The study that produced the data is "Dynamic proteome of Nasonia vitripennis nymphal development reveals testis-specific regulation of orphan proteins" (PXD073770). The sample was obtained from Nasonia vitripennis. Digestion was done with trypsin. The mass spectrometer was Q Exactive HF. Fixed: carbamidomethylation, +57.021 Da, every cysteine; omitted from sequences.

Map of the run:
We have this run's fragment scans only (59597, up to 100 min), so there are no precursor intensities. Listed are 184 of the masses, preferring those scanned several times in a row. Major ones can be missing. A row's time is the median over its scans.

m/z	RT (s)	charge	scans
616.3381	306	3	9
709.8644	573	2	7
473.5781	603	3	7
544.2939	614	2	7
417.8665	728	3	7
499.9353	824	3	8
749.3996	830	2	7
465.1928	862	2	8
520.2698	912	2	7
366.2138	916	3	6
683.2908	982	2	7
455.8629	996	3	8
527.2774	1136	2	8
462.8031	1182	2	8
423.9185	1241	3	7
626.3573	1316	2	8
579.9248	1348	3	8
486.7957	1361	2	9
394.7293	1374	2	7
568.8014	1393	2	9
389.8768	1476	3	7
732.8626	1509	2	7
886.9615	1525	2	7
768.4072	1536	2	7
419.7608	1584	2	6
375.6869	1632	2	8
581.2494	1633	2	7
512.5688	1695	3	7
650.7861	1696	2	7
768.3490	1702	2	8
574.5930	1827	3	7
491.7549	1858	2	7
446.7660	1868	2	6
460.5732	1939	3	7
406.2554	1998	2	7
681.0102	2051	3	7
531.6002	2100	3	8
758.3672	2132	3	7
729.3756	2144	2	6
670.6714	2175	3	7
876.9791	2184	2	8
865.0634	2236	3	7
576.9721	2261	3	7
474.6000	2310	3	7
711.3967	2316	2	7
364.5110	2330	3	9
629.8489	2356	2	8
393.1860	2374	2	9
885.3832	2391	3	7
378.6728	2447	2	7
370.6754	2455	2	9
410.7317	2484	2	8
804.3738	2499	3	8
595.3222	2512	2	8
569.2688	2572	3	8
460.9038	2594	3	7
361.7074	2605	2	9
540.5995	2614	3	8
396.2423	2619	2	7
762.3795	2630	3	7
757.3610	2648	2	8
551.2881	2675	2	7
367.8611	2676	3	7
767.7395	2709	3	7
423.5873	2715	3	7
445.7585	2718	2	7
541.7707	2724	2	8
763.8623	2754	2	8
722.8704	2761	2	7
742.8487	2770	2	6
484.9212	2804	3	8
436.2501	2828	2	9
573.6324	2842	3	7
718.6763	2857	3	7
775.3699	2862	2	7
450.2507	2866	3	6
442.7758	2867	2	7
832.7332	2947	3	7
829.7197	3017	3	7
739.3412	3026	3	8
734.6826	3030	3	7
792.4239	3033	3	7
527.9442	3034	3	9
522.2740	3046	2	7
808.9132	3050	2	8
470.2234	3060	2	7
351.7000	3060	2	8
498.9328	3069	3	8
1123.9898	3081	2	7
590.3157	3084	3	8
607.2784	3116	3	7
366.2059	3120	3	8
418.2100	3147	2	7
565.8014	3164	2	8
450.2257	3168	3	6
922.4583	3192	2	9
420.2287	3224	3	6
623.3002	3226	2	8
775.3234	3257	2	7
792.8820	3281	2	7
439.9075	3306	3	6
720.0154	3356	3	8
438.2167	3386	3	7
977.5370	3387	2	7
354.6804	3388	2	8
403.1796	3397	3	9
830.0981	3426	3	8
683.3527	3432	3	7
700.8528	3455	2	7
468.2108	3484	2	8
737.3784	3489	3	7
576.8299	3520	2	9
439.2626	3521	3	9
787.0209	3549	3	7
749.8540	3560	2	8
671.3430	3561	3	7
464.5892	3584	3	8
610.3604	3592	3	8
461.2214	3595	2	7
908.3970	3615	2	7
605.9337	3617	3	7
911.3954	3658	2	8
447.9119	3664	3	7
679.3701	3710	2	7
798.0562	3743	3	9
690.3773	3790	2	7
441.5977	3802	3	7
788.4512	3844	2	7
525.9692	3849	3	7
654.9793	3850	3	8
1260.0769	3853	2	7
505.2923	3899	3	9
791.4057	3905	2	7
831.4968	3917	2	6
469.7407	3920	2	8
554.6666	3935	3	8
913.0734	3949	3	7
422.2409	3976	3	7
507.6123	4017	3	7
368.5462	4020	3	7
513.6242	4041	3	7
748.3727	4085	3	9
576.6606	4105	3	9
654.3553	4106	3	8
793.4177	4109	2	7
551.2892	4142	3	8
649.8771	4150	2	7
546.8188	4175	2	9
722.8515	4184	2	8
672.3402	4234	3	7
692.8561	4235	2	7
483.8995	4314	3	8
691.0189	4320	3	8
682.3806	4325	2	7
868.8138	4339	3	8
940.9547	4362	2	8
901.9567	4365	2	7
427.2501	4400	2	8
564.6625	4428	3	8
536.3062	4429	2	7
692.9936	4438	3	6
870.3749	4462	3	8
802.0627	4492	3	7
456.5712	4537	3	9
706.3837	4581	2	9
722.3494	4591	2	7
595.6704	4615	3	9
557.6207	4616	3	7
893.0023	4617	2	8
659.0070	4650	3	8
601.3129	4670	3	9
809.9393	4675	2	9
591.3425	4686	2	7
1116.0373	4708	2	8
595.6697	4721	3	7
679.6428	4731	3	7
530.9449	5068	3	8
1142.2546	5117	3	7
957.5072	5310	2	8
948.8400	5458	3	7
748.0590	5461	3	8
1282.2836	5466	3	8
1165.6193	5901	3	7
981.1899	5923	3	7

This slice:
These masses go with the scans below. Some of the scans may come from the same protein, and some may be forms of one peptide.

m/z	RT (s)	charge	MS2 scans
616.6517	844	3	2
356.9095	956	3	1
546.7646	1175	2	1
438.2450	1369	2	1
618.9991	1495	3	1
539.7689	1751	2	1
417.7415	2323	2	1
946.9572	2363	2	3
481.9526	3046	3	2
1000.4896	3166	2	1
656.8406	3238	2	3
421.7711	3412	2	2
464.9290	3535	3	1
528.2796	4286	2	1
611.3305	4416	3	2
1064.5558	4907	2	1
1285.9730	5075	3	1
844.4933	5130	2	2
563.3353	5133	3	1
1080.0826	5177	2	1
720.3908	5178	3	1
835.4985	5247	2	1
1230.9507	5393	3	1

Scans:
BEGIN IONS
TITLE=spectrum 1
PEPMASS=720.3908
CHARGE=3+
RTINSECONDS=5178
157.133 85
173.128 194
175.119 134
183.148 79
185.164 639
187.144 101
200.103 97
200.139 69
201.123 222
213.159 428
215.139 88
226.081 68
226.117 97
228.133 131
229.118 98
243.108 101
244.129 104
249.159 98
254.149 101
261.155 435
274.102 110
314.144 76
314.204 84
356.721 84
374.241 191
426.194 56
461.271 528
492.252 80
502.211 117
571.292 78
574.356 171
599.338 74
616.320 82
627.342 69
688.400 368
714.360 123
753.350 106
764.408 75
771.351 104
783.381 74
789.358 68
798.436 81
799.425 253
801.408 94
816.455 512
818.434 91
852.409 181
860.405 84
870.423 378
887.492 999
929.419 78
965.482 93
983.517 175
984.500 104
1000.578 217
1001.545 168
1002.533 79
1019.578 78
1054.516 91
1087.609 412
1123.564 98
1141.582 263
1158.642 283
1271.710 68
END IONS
Interpreted peaks:
261.155  y2
374.241  y3
461.271  y4
574.356  y5
688.400  y6
816.455  y7
887.492  y8
1000.578  y9
1087.609  y10
1158.642  y11
213.159  b2
314.204  b3
599.338  b6
714.360  b7
244.129  y2-NH3
798.436  y7-H2O
799.425  y7-NH3
965.482  y19-NH3 2+
783.381  b8-H2O
870.423  b9-H2O
1141.582  b12-H2O
185.164  a2
173.128  int. SL-CO
187.144  int. LT-CO
200.103  int. AQ
200.139  int. NL-CO
201.123  int. SL
215.139  int. LT
228.133  int. NL
229.118  int. DL
243.108  int. QN
274.102  int. TGD
314.144  int. AQN
Peptide: VLTGDLDSSLASLAQNLSINK
Conf.: 0.99
Other candidates: none close
Protein: ENTH domain-containing protein (A0A7M7Q8L9)

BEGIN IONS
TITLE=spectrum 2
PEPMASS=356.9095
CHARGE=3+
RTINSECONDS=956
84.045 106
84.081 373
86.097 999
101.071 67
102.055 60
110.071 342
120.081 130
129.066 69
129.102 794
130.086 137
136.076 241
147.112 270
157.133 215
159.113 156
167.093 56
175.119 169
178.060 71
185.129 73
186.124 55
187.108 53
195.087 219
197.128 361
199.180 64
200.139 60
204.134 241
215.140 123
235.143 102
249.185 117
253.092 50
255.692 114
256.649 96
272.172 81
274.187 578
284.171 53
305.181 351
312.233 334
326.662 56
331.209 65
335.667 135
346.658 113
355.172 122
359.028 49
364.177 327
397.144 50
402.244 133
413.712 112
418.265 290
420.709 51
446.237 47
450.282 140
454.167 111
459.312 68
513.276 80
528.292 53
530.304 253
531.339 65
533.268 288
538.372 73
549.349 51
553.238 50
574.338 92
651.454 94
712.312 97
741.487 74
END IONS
Interpreted peaks:
147.112  y1
204.134  y2
305.181  y3
418.265  y4
741.487  y7
200.139  b2
538.372  b5
651.454  b6
129.102  y1-H2O
130.086  y1-NH3
186.124  y2-H2O
187.108  y2-NH3
84.081  imm K-NH3
86.097  imm L/I
Peptide: AKKPLIITGK
Conf.: 0.99
Other candidates: none close
Protein: 2-hydroxyacyl-CoA lyase (100123260, A0A7M7G927)

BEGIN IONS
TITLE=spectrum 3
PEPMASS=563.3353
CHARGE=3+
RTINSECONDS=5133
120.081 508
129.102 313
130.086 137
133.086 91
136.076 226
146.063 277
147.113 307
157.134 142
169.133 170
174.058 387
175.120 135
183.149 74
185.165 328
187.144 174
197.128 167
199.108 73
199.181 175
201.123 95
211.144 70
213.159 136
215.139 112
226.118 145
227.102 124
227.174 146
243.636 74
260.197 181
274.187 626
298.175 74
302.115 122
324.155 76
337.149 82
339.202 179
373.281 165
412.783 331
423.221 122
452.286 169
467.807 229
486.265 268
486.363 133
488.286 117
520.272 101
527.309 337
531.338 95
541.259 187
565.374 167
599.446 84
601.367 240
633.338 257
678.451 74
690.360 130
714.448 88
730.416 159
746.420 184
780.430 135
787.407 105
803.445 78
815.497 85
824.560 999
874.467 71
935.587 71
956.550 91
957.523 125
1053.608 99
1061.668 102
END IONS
Interpreted peaks:
175.120  y1
274.187  y2
486.265  y4
243.636  y4 2+
633.338  y5
746.420  y6
956.550  y8
1053.608  y9
527.309  y9 2+
213.159  b2
185.165  a2
324.155  int. PEP
423.221  int. PVPE
120.081  imm F
Peptide: VLPVPEPPLIFPDVR
Conf.: 0.90
Other candidates: none close
Protein: 2-hydroxyacyl-CoA lyase (100123260, A0A7M7G927)
Further peaks fit a co-eluting peptide: AIGPHDVLATLLNNLK, charge 3, m/z 563.66; its peaks: y1 147.113, y2 260.197, b4 339.202, y5 601.367, b7 690.360, y6 714.448, b8 803.445, y7 815.497

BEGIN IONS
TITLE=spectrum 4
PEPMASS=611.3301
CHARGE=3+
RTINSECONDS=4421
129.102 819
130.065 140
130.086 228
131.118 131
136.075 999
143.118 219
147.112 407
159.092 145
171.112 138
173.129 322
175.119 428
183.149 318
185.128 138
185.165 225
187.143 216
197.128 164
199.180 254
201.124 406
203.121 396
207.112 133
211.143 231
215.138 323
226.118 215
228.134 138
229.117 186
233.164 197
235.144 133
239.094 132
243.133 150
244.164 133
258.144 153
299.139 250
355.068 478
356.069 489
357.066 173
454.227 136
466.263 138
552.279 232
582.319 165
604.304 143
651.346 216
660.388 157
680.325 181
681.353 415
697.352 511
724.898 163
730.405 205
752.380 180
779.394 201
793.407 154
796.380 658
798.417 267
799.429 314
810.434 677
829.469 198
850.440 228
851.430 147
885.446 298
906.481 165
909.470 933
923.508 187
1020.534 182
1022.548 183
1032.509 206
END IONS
Interpreted peaks:
147.112  y1
466.263  y4
681.353  y6
796.380  y7
909.470  y8
1022.548  y9
229.117  b2
697.352  b6
810.434  b7
923.508  b8
129.102  y1-H2O
130.086  y1-NH3
680.325  b6-NH3
793.407  b7-NH3
906.481  b8-NH3
201.124  a2
454.227  int. PENL
136.075  imm Y
Peptide: DLKPENLLLDSQGYVK
Conf.: 0.99
Other candidates: none close
Protein: cGMP-dependent protein kinase (A0A7M7GDM4)

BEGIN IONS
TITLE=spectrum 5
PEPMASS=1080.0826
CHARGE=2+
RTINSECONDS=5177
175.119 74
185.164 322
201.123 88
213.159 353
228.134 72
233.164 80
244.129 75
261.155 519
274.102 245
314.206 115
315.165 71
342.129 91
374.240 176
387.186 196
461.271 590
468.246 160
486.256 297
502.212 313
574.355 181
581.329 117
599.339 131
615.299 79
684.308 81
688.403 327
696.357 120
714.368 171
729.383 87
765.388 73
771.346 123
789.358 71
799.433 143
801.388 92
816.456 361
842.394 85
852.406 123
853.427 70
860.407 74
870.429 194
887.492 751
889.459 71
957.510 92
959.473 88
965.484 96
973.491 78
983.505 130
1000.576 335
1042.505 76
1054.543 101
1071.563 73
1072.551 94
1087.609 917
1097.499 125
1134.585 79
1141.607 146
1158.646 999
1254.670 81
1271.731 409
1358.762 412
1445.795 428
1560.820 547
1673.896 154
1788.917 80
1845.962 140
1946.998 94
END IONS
The same neutral mass as scan 1, at another charge and at about the same time. The peaks in common include that scan's y4, y5, y6, y7, y8, y9, y10 and y11.
Interpreted peaks:
261.155  y2
374.240  y3
461.271  y4
574.355  y5
688.403  y6
816.456  y7
887.492  y8
1000.576  y9
1087.609  y10
1158.646  y11
1271.731  y12
1358.762  y13
1445.795  y14
1560.820  y15
1673.896  y16
1788.917  y17
1845.962  y18
1946.998  y19
213.159  b2
314.206  b3
486.256  b5
599.339  b6
714.368  b7
1072.551  b11
244.129  y2-NH3
799.433  y7-NH3
965.484  y19-NH3 2+
468.246  b5-H2O
581.329  b6-H2O
696.357  b7-H2O
983.505  b10-H2O
1054.543  b11-H2O
185.164  a2
1071.563  parent-NH3 2+
201.123  int. SL
228.134  int. NL
274.102  int. TGD
315.165  int. NLS
387.186  int. LTGD
Peptide: VLTGDLDSSLASLAQNLSINK
Conf.: 0.99
Other candidates: none close
Protein: ENTH domain-containing protein (A0A7M7Q8L9)

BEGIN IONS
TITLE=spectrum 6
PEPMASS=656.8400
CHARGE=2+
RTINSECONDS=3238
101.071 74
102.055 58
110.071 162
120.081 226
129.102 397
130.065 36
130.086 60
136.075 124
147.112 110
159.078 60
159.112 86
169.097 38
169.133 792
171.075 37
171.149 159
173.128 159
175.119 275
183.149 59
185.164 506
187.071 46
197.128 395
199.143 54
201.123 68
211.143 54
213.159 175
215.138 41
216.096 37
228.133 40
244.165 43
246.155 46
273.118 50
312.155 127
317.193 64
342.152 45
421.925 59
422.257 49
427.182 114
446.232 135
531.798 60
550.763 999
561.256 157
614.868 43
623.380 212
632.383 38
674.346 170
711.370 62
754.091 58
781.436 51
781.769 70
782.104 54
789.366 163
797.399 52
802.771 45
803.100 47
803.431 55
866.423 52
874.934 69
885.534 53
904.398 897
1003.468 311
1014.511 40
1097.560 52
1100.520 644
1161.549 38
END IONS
Interpreted peaks:
175.119  y1
246.155  y2
317.193  y3
446.232  y4
561.256  y5
674.346  y6
789.366  y7
904.398  y8
1003.468  y9
1100.520  y10
550.763  y10 2+
213.159  b2
185.164  a2
169.133  int. VP-CO
197.128  int. VP
312.155  int. PVD
427.182  int. PVDD
102.055  imm E
Peptide: IVPVDDLDEAAR
Conf.: 0.99
Other candidates: none close
Protein: Succinate--CoA ligase [ADP-forming] subunit beta, mitochondrial (A0A7M7J8D2)

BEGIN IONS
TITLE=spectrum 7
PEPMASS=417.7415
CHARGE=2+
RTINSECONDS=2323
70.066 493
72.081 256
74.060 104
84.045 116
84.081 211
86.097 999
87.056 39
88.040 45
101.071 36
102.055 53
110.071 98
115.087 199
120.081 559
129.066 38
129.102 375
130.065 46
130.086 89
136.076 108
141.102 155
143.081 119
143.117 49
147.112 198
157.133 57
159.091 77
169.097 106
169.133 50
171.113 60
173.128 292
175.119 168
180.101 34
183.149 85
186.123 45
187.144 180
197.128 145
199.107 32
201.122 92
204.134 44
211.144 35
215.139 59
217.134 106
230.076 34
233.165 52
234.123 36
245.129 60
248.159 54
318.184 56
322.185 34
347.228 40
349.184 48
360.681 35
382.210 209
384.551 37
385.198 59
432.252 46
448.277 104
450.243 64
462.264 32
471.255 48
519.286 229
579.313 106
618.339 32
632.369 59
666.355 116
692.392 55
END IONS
Interpreted peaks:
147.112  y1
347.228  y3
448.277  y4
579.313  y5
692.392  y6
143.081  b2
129.102  y1-H2O
130.086  y1-NH3
115.087  a2
74.060  imm T
84.081  imm K-NH3
86.097  imm L/I
Peptide: AALMTSLK
Conf.: 0.99
Other candidates: none close
Protein: 2-hydroxyacyl-CoA lyase (100123260, A0A7M7G927)

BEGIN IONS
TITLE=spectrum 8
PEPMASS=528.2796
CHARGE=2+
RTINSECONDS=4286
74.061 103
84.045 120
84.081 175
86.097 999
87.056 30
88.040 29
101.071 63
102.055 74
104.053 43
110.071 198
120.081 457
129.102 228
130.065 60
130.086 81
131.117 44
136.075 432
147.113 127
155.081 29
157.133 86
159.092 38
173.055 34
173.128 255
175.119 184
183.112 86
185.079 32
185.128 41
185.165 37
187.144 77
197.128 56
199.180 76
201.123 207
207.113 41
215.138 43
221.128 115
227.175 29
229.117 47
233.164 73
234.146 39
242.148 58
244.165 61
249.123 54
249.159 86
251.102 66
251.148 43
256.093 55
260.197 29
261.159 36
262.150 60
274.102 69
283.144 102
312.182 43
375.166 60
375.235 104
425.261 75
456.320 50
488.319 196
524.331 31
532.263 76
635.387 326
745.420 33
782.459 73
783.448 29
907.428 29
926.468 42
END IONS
Interpreted peaks:
175.119  y1
262.150  y2
375.235  y3
488.319  y4
635.387  y5
782.459  y6
173.055  b2
274.102  b3
256.093  b3-H2O
74.061  imm T
86.097  imm L/I
88.040  imm D
120.081  imm F
Peptide: GDTFFIISR
Conf.: 0.99
Other candidates: none close
Protein: cGMP-dependent protein kinase (A0A7M7GDM4)

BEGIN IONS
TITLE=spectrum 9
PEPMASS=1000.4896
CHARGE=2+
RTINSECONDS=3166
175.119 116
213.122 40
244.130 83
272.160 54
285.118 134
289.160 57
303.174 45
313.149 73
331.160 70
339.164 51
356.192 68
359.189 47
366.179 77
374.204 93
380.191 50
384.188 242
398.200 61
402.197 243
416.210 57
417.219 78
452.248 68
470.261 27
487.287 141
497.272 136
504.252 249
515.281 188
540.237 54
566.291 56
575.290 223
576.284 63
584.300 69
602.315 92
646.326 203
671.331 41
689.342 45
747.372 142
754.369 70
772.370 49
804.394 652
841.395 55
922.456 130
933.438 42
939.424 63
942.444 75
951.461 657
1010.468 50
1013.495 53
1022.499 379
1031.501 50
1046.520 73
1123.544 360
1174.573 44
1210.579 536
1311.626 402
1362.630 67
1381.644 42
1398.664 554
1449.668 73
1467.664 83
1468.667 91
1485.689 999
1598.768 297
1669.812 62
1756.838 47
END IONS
Interpreted peaks:
175.119  y1
303.174  y2
417.219  y3
504.252  y4
575.290  y5
646.326  y6
747.372  y7
804.394  y8
951.461  y9
1022.499  y10
1123.544  y11
1210.579  y12
1311.626  y13
1398.664  y14
1485.689  y15
1598.768  y16
1669.812  y17
1756.838  y18
244.130  b3
331.160  b4
402.197  b5
515.281  b6
602.315  b7
689.342  b8
1381.644  y14-NH3
1468.667  y15-NH3
313.149  b4-H2O
384.188  b5-H2O
497.272  b6-H2O
584.300  b7-H2O
671.331  b8-H2O
1031.501  b12-H2O
374.204  a5
487.287  a6
272.160  int. SAL
359.189  int. SALS
Peptide: SGVSALSSTSTAFGTAASNQR
Conf.: 0.99
Other candidates: none close
Protein: ENTH domain-containing protein (A0A7M7Q8L9)

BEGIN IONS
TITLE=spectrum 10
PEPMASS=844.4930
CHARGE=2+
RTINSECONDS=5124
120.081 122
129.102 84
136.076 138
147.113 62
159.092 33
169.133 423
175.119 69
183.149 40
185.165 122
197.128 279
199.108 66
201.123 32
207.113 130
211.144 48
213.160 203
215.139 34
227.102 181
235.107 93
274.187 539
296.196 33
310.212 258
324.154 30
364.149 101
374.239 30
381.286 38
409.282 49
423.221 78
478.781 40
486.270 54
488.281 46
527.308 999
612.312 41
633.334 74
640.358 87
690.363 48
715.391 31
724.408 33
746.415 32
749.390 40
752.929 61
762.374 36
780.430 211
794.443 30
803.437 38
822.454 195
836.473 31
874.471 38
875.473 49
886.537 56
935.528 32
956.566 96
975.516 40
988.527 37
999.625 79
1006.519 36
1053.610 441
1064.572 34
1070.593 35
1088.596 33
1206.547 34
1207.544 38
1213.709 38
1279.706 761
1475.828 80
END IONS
Same neutral mass as scan 3, in a different charge state and at about the same time. Shared peaks include that scan's y1, y2, y4, y5, y6, y8, y9 and y9 2+.
Interpreted peaks:
175.119  y1
274.187  y2
486.270  y4
633.334  y5
746.415  y6
956.566  y8
478.781  y8 2+
1053.610  y9
527.308  y9 2+
1279.706  y11
640.358  y11 2+
1475.828  y13
213.160  b2
310.212  b3
409.282  b4
185.165  a2
381.286  a4
169.133  int. PV-CO
183.149  int. LP-CO
197.128  int. PV
199.108  int. PE-CO
211.144  int. LP
227.102  int. PE
324.154  int. PEP
423.221  int. PVPE
120.081  imm F
Peptide: VLPVPEPPLIFPDVR
Conf.: 0.99
Other candidates: none close
Protein: 2-hydroxyacyl-CoA lyase (100123260, A0A7M7G927)

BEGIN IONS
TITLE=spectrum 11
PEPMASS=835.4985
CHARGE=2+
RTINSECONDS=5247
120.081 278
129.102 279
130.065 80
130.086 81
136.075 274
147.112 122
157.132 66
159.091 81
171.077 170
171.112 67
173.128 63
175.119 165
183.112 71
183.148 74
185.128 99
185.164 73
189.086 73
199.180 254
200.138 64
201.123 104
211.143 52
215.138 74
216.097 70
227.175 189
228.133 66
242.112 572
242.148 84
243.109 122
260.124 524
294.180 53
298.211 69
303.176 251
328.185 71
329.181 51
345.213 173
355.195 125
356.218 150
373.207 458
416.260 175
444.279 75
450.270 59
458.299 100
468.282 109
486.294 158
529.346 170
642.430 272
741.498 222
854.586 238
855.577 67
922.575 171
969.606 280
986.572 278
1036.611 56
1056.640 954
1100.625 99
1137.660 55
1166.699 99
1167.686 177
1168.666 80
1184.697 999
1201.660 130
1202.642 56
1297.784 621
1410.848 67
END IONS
Interpreted peaks:
175.119  y1
303.176  y3
416.260  y4
529.346  y5
642.430  y6
741.498  y7
854.586  y8
969.606  y9
1056.640  y10
1184.697  y11
1297.784  y12
1410.848  y13
189.086  b2
260.124  b3
373.207  b4
486.294  b5
1166.699  y11-H2O
1167.686  y11-NH3
171.077  b2-H2O
242.112  b3-H2O
355.195  b4-H2O
468.282  b5-H2O
345.213  a4
458.299  a5
157.132  int. AL-CO
171.112  int. LG
185.128  int. AL
199.180  int. LL-CO
216.097  int. QS
227.175  int. LL
242.148  int. LQ
298.211  int. ALL
328.185  int. DLV
329.181  int. LQS
Peptide: STALLQSDLVLLLGAR
Conf.: 0.99
Other candidates: none close
Protein: 2-hydroxyacyl-CoA lyase (100123260, A0A7M7G927)

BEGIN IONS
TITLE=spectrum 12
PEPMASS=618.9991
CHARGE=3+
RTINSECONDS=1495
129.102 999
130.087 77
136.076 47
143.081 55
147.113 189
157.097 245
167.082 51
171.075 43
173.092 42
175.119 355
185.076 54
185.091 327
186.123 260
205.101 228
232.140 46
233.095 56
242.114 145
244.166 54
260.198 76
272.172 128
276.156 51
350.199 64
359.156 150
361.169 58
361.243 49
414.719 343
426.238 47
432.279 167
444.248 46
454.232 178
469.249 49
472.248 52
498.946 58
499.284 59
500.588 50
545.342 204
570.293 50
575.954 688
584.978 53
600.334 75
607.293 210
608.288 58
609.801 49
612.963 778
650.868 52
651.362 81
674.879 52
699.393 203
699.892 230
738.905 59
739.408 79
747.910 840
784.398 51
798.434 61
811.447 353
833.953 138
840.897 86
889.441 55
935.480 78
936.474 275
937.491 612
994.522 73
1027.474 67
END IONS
Interpreted peaks:
175.119  y1
272.172  y2
650.868  y13 2+
699.393  y14 2+
747.910  y15 2+
798.434  y16 2+
833.953  y17 2+
361.169  b4
469.249  y5-H2O
738.905  y15-H2O 2+
739.408  y15-NH3 2+
171.075  b2-H2O
242.114  b3-H2O
699.892  y14 2+ 13C
Peptide: STATPPPRPPPPTAGGTPR
Conf.: 0.90
Other candidates: none close
Protein: ENTH domain-containing protein (A0A7M7Q8L9)

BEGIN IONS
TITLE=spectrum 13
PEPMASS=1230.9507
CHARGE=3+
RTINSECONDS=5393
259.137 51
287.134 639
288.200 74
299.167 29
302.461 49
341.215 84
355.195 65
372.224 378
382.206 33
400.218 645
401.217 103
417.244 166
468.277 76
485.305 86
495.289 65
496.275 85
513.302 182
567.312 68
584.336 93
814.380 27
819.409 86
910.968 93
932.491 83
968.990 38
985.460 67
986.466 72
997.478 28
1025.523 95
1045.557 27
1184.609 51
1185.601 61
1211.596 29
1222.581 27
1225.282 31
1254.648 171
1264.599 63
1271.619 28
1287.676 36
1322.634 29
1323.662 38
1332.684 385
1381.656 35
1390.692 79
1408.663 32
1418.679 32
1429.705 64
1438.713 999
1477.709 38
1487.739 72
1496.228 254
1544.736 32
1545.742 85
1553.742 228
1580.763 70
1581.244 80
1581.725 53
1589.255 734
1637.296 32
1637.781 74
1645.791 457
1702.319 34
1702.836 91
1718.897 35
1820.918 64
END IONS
Interpreted peaks:
288.200  y2
417.244  y3
819.409  y7
932.491  y8
1287.676  y11
1820.918  y15
910.968  y15 2+
1254.648  y21 2+
1332.684  y23 2+
1438.713  y25 2+
1496.228  y26 2+
1553.742  y27 2+
1589.255  y28 2+
1645.791  y29 2+
1702.319  y30 2+
287.134  b3
400.218  b4
513.302  b5
584.336  b6
814.380  b8
1637.296  b30 2+
401.217  y7-H2O 2+
1323.662  y23-H2O 2+
1381.656  y24-NH3 2+
1429.705  y25-H2O 2+
1487.739  y26-NH3 2+
1544.736  y27-H2O 2+
1580.763  y28-NH3 2+
382.206  b4-H2O
495.289  b5-H2O
496.275  b5-NH3
567.312  b6-NH3
259.137  a3
372.224  a4
485.305  a5
299.167  int. ANI
341.215  int. NII
Peptide: TANIIADDPDGVSCLVIDRETFNQLISSLDEIR at M+1
Conf.: 0.90
Other candidates: none close
Protein: cGMP-dependent protein kinase (A0A7M7GDM4)

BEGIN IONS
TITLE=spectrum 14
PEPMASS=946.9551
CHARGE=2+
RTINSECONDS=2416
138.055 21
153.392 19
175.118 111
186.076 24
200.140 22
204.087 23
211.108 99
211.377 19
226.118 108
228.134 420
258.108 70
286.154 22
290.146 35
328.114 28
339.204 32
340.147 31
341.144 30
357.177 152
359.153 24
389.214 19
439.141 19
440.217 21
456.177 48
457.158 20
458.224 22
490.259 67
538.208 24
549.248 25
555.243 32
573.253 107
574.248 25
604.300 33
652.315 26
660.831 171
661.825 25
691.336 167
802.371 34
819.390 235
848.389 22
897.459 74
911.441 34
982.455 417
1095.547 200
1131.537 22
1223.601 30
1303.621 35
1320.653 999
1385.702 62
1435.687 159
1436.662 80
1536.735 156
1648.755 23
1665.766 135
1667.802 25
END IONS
Interpreted peaks:
175.118  y1
290.146  y2
389.214  y3
490.259  y4
604.300  y5
691.336  y6
819.390  y7
982.455  y8
1095.547  y9
1223.601  y10
1320.653  y11
660.831  y11 2+
1435.687  y12
1536.735  y13
1665.766  y14
228.134  b2
357.177  b3
458.224  b4
573.253  b5
911.441  b8
802.371  y7-NH3
1303.621  y11-NH3
652.315  y11-NH3 2+
1648.755  y14-NH3
211.108  b2-NH3
340.147  b3-NH3
440.217  b4-H2O
555.243  b5-H2O
200.140  a2
226.118  int. PQ
258.108  int. QE
339.204  int. PQL
341.144  int. DPQ
359.153  int. QET
Peptide: VQETDPQLYQSNTVDR
Conf.: 0.99
Other candidates: none close
Protein: Tudor domain-containing protein 3 (100121403, A0A7M7G6H4)

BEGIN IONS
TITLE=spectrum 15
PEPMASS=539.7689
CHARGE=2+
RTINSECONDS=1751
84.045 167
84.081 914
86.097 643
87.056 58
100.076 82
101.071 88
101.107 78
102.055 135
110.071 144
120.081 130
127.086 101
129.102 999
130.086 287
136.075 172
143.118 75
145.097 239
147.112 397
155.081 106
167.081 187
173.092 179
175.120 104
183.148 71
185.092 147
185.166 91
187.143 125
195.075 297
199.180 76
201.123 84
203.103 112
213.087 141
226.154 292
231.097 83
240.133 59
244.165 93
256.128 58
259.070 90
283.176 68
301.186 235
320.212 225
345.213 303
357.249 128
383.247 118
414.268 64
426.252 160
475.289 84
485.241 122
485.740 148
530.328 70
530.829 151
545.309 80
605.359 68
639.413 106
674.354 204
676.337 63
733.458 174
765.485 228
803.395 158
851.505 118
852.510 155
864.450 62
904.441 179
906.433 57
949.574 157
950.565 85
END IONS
Interpreted peaks:
147.112  y1
244.165  y2
301.186  y3
414.268  y4
545.309  y5
674.354  y6
803.395  y7
904.441  y8
173.092  b2
129.102  y1-H2O
130.086  y1-NH3
226.154  y2-H2O
283.176  y3-H2O
155.081  b2-H2O
256.128  b3-H2O
145.097  a2
84.045  imm E-H2O
84.081  imm K-NH3
86.097  imm L/I
101.107  imm K
102.055  imm E
Peptide: ATTEEMIGPK at M+2
Conf.: 0.99
Other candidates: none close
Protein: ENTH domain-containing protein (A0A7M7Q8L9)

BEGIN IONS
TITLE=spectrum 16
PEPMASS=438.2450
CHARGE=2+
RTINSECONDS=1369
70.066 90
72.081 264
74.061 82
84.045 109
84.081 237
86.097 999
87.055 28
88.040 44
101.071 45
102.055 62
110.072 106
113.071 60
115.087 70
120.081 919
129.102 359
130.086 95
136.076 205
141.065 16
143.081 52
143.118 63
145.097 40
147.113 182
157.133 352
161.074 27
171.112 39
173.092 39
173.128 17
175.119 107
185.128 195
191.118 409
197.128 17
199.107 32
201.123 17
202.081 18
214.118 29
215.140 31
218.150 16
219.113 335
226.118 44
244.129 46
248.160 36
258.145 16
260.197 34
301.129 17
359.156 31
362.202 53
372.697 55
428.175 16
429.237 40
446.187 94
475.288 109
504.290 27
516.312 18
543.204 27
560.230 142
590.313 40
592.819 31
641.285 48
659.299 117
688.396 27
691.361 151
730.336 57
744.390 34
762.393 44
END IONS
Interpreted peaks:
147.113  y1
248.160  y2
362.202  y3
475.288  y4
590.313  y5
691.361  y6
762.393  y7
185.128  b2
129.102  y1-H2O
130.086  y1-NH3
744.390  y7-H2O
372.697  y7-H2O 2+
157.133  a2
429.237  parent-H2O 2+
74.061  imm T
84.081  imm K-NH3
86.097  imm L/I
87.055  imm N
88.040  imm D
Peptide: LATDLNTK
Conf.: 0.99
Other candidates: none close
Protein: Succinate--CoA ligase [ADP-forming] subunit beta, mitochondrial (A0A7M7J8D2)

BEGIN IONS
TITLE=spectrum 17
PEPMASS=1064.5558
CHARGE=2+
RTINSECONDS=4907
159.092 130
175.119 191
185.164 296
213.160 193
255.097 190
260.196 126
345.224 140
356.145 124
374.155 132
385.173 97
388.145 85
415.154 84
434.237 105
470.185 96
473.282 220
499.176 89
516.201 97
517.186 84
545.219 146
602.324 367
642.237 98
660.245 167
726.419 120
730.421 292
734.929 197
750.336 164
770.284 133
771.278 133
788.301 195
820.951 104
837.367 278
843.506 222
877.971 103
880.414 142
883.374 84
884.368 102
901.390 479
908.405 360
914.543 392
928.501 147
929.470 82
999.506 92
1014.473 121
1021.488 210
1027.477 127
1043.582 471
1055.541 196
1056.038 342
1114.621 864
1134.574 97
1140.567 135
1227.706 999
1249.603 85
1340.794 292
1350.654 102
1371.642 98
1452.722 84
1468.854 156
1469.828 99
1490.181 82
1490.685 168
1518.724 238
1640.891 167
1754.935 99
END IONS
Interpreted peaks:
175.119  y1
345.224  y3
473.282  y4
602.324  y5
730.421  y6
843.506  y7
914.543  y8
1043.582  y9
1114.621  y10
1227.706  y11
1340.794  y12
1468.854  y13
734.929  y13 2+
1640.891  y15
820.951  y15 2+
1754.935  y16
877.971  y16 2+
928.501  y17 2+
374.155  b3
545.219  b5
660.245  b6
788.301  b7
901.390  b8
1014.473  b9
726.419  y13-NH3 2+
255.097  b2-H2O
356.145  b3-H2O
470.185  b4-H2O
642.237  b6-H2O
771.278  b7-NH3
883.374  b8-H2O
884.368  b8-NH3
1055.541  parent-H2O 2+
1056.038  parent-NH3 2+
388.145  int. TNGD
415.154  int. NGDQ
Peptide: (+42.01)-TETNGDQILAEALKEQGLR
Conf.: 0.90
Other candidates: none close
Protein: 2-hydroxyacyl-CoA lyase (100123260, A0A7M7G927)

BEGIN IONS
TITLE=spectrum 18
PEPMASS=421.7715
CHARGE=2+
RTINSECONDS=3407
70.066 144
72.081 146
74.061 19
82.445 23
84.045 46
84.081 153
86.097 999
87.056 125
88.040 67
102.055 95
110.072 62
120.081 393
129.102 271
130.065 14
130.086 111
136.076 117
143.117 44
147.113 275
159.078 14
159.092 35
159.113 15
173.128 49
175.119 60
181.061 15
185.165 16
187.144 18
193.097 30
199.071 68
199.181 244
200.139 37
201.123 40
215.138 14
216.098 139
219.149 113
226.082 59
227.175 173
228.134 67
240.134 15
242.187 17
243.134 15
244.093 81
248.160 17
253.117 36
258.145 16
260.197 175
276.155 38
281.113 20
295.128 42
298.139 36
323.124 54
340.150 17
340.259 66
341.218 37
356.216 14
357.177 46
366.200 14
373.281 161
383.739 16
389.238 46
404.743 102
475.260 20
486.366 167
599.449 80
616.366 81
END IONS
Interpreted peaks:
147.113  y1
260.197  y2
373.281  y3
486.366  y4
599.449  y5
244.093  b2
357.177  b3
129.102  y1-H2O
130.086  y1-NH3
242.187  y2-H2O
226.082  b2-H2O
340.150  b3-NH3
87.056  a1
216.098  a2
199.181  int. LI-CO
215.138  int. EL-CO
227.175  int. LI
243.134  int. EL
340.259  int. LIL
356.216  int. ELI
84.045  imm E-H2O
84.081  imm K-NH3
86.097  imm L/I
102.055  imm E
Peptide: NELILLK
Conf.: 0.80
Other candidates: LLNILEK (prob. 0.15)
The fragments do not clearly separate these candidates.

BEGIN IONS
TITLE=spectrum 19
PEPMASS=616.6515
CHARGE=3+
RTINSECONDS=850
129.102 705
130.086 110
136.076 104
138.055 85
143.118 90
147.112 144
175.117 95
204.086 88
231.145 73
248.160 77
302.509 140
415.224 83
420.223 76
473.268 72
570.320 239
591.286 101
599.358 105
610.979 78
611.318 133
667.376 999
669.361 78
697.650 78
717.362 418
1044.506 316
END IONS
Interpreted peaks:
147.112  y1
248.160  y2
473.268  y4
570.320  y5
667.376  y6
717.362  y13 2+
415.224  b4
1044.506  b10
591.286  b11 2+
129.102  y1-H2O
130.086  y1-NH3
610.979  parent-NH3 3+
420.223  int. PPPQ
136.076  imm Y
611.318  parent-NH3 3+ 13C
Peptide: KGQTPPGQSYHPPPQTK
Conf.: 0.90
Other candidates: none close
Protein: Colicin E3-like ribonuclease domain-containing protein (A0A7M7QIC8)

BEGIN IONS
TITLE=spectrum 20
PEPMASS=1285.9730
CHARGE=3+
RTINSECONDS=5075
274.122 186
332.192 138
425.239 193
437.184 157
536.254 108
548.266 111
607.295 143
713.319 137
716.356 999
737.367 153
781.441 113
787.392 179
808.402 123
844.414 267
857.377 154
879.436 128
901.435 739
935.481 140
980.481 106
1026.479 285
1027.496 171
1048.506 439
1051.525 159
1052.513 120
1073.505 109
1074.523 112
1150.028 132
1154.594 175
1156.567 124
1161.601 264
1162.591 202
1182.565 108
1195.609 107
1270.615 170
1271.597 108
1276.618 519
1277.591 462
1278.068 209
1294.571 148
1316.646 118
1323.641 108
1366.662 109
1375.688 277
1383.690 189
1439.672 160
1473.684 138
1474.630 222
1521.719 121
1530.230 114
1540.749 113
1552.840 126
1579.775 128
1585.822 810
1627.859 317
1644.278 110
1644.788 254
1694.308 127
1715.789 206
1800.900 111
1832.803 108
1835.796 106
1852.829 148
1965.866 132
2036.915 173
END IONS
Interpreted peaks:
332.192  y3
548.266  y5
716.356  y7
787.392  y8
844.414  y9
901.435  y10
1048.506  y11
1161.601  y12
1276.618  y13
1375.688  y14
1585.822  y16
1800.900  y18
1366.662  y27 2+
1026.479  b11
1270.615  b13
1383.690  b14
425.239  int. PIVD
Peptide: VQSPTGGPSTNPFLSSPTNNASQPIVDLFGGAPATDGQK at M+1
Conf.: 0.70
Other candidates: VQSPTGGPSTNPFLSSPTN(+0.98)NASQPIVDLFGGAPATDGQK (prob. 0.10); VQSPTGGPSTNPFLSSPTNN(+0.98)ASQPIVDLFGGAPATDGQK (prob. 0.10)
The extra dalton could be deamidation or an isotope peak.
Protein: ENTH domain-containing protein (A0A7M7Q8L9)

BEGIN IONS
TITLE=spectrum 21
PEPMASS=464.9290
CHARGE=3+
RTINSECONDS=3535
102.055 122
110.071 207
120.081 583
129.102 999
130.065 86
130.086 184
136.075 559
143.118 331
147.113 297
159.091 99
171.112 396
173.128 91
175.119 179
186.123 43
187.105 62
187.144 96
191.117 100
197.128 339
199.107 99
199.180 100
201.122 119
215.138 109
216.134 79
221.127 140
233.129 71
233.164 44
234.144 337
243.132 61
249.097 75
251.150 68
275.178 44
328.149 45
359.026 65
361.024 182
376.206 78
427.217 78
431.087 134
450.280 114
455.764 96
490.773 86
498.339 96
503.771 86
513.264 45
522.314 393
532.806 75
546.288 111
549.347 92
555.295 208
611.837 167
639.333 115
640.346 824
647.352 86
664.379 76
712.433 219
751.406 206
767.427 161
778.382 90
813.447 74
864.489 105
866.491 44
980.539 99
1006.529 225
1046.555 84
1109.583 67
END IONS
Interpreted peaks:
147.113  y1
234.144  y2
639.333  y5
767.427  y6
866.491  y7
980.539  y8
490.773  y8 2+
1109.583  y9
555.295  y9 2+
611.837  y10 2+
640.346  y11 2+
171.112  b2
1046.555  b9
129.102  y1-H2O
130.086  y1-NH3
216.134  y2-H2O
546.288  y9-H2O 2+
143.118  a2
102.055  imm E
136.075  imm Y
Peptide: LGLENVKEYISK
Conf.: 0.99
Other candidates: none close
Protein: Succinate--CoA ligase [ADP-forming] subunit beta, mitochondrial (A0A7M7J8D2)
Further peaks fit a co-eluting peptide: TPETVISDVFRK, charge 3, m/z 464.59; its peaks: b2 199.107, b3 328.149, y3 450.280, y4 549.347, y5 664.379, y6 751.406, y7 864.489

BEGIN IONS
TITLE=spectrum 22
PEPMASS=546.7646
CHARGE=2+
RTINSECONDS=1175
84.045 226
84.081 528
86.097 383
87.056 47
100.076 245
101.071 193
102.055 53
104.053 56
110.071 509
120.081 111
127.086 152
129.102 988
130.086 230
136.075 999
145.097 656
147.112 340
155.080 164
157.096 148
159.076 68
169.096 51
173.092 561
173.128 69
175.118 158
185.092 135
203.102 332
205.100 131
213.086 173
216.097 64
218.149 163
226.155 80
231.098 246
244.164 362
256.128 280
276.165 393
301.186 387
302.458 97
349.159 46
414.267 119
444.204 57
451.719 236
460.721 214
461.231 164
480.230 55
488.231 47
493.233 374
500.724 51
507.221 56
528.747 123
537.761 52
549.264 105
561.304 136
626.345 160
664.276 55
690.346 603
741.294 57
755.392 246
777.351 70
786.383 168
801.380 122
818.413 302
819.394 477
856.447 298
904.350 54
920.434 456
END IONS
Interpreted peaks:
147.112  y1
244.164  y2
301.186  y3
414.267  y4
561.304  y5
690.346  y6
819.394  y7
920.434  y8
460.721  y8 2+
173.092  b2
129.102  y1-H2O
130.086  y1-NH3
226.155  y2-H2O
626.345  y6-CH4SO
755.392  y7-CH4SO
801.380  y7-H2O
451.719  y8-H2O 2+
155.080  b2-H2O
256.128  b3-H2O
145.097  a2
537.761  parent-H2O 2+
84.045  imm E-H2O
84.081  imm K-NH3
86.097  imm L/I
102.055  imm E
104.053  imm M
Peptide: ATTEEM(+15.99)IGPK
Conf.: 0.99
Other candidates: none close
Protein: ENTH domain-containing protein (A0A7M7Q8L9)

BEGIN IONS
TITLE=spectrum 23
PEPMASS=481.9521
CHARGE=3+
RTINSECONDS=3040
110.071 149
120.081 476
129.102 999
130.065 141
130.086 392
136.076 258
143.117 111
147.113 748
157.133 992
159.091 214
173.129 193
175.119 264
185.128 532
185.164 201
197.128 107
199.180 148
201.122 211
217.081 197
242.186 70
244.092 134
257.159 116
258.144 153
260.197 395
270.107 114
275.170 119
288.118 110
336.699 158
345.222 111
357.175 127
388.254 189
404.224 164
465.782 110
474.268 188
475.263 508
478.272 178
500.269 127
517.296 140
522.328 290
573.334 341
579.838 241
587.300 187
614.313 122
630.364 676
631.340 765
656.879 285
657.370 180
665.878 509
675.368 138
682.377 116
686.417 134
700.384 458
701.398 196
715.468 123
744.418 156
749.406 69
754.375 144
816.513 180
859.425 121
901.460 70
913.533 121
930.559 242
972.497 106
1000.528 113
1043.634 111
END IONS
Against scan 16, the neutral mass is about 568.36 Da heavier. Recurring here: that scan's b2 and y1. Shifted by that mass: that scan's y2 to 816.513 (y7 here), y3 to 930.559 (y8 here), y4 to 1043.634 (y9 here).
Interpreted peaks:
147.113  y1
260.197  y2
715.468  y6
816.513  y7
930.559  y8
465.782  y8 2+
1043.634  y9
522.328  y9 2+
579.838  y10 2+
630.364  y11 2+
665.878  y12 2+
185.128  b2
972.497  b9
129.102  y1-H2O
130.086  y1-NH3
242.186  y2-H2O
913.533  y8-NH3
656.879  y12-H2O 2+
657.370  y12-NH3 2+
157.133  a2
270.107  int. ATD-H2O
288.118  int. ATD
Peptide: LATDLNTKDIVLK
Conf.: 0.99
Other candidates: none close
Protein: Succinate--CoA ligase [ADP-forming] subunit beta, mitochondrial (A0A7M7J8D2)
Further peaks fit a co-eluting peptide: LSKEELINELQK, charge 3, m/z 481.94; its peaks: b2 201.122, y2 275.170, y3 388.254, y4 517.296, b5 587.300, y5 631.340, b6 700.384, y6 744.418

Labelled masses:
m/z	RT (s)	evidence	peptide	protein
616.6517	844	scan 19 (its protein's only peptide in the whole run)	KGQTPPGQSYHPPPQTK	Colicin E3-like ribonuclease domain-containing protein (A0A7M7QIC8) (rests on one peptide)
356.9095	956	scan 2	AKKPLIITGK	2-hydroxyacyl-CoA lyase (A0A7M7G927)
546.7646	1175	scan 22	ATTEEM(+15.99)IGPK	ENTH domain-containing protein (A0A7M7Q8L9)
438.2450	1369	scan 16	LATDLNTK	Succinate--CoA ligase [ADP-forming] subunit beta, mitochondrial (A0A7M7J8D2)
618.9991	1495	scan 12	STATPPPRPPPPTAGGTPR	ENTH domain-containing protein (A0A7M7Q8L9)
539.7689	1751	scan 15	ATTEEMIGPK at M+2	ENTH domain-containing protein (A0A7M7Q8L9)
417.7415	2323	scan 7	AALMTSLK	2-hydroxyacyl-CoA lyase (A0A7M7G927)
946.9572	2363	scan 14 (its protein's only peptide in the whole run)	VQETDPQLYQSNTVDR	Tudor domain-containing protein 3 (A0A7M7G6H4) (rests on one peptide)
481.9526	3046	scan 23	LATDLNTKDIVLK	Succinate--CoA ligase [ADP-forming] subunit beta, mitochondrial (A0A7M7J8D2)
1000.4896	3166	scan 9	SGVSALSSTSTAFGTAASNQR	ENTH domain-containing protein (A0A7M7Q8L9)
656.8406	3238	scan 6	IVPVDDLDEAAR	Succinate--CoA ligase [ADP-forming] subunit beta, mitochondrial (A0A7M7J8D2)
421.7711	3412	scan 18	NELILLK (uncertain)	-
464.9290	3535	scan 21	LGLENVKEYISK	Succinate--CoA ligase [ADP-forming] subunit beta, mitochondrial (A0A7M7J8D2)
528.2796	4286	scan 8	GDTFFIISR	cGMP-dependent protein kinase (A0A7M7GDM4)
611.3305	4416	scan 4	DLKPENLLLDSQGYVK	cGMP-dependent protein kinase (A0A7M7GDM4)
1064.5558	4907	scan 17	(+42.01)-TETNGDQILAEALKEQGLR	2-hydroxyacyl-CoA lyase (A0A7M7G927)
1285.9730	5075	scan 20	VQSPTGGPSTNPFLSSPTNNASQPIVDLFGGAPATDGQK at M+1 (uncertain)	ENTH domain-containing protein (A0A7M7Q8L9)
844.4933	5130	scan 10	VLPVPEPPLIFPDVR	2-hydroxyacyl-CoA lyase (A0A7M7G927)
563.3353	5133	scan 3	VLPVPEPPLIFPDVR	2-hydroxyacyl-CoA lyase (A0A7M7G927)
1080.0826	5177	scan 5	VLTGDLDSSLASLAQNLSINK	ENTH domain-containing protein (A0A7M7Q8L9)
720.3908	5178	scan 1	VLTGDLDSSLASLAQNLSINK	ENTH domain-containing protein (A0A7M7Q8L9)
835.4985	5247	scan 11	STALLQSDLVLLLGAR	2-hydroxyacyl-CoA lyase (A0A7M7G927)
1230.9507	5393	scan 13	TANIIADDPDGVSCLVIDRETFNQLISSLDEIR at M+1	cGMP-dependent protein kinase (A0A7M7GDM4)

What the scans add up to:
- Scans 1, 5, 9, 12, 15, 20 and 22: 5 peptides of ENTH domain-containing protein (A0A7M7Q8L9). These scans cover residues 29-38, 317-337, 370-408, 578-596 and 732-752 of its 881 residues.
- Scans 2, 3, 7, 10, 11 and 17: 5 peptides of 2-hydroxyacyl-CoA lyase (100123260, A0A7M7G927). These scans cover residues 2-20, 177-191, 203-212, 257-272 and 530-537 of its 568 residues.
- Scans 4, 8 and 13: 3 peptides of cGMP-dependent protein kinase (A0A7M7GDM4). These scans cover residues 362-370, 409-441 and 590-605 of its 777 residues.
- Scans 6, 16, 21 and 23: 4 peptides of Succinate--CoA ligase [ADP-forming] subunit beta, mitochondrial (A0A7M7J8D2). These scans cover residues 535-547, 675-686 and 875-886 of its 913 residues.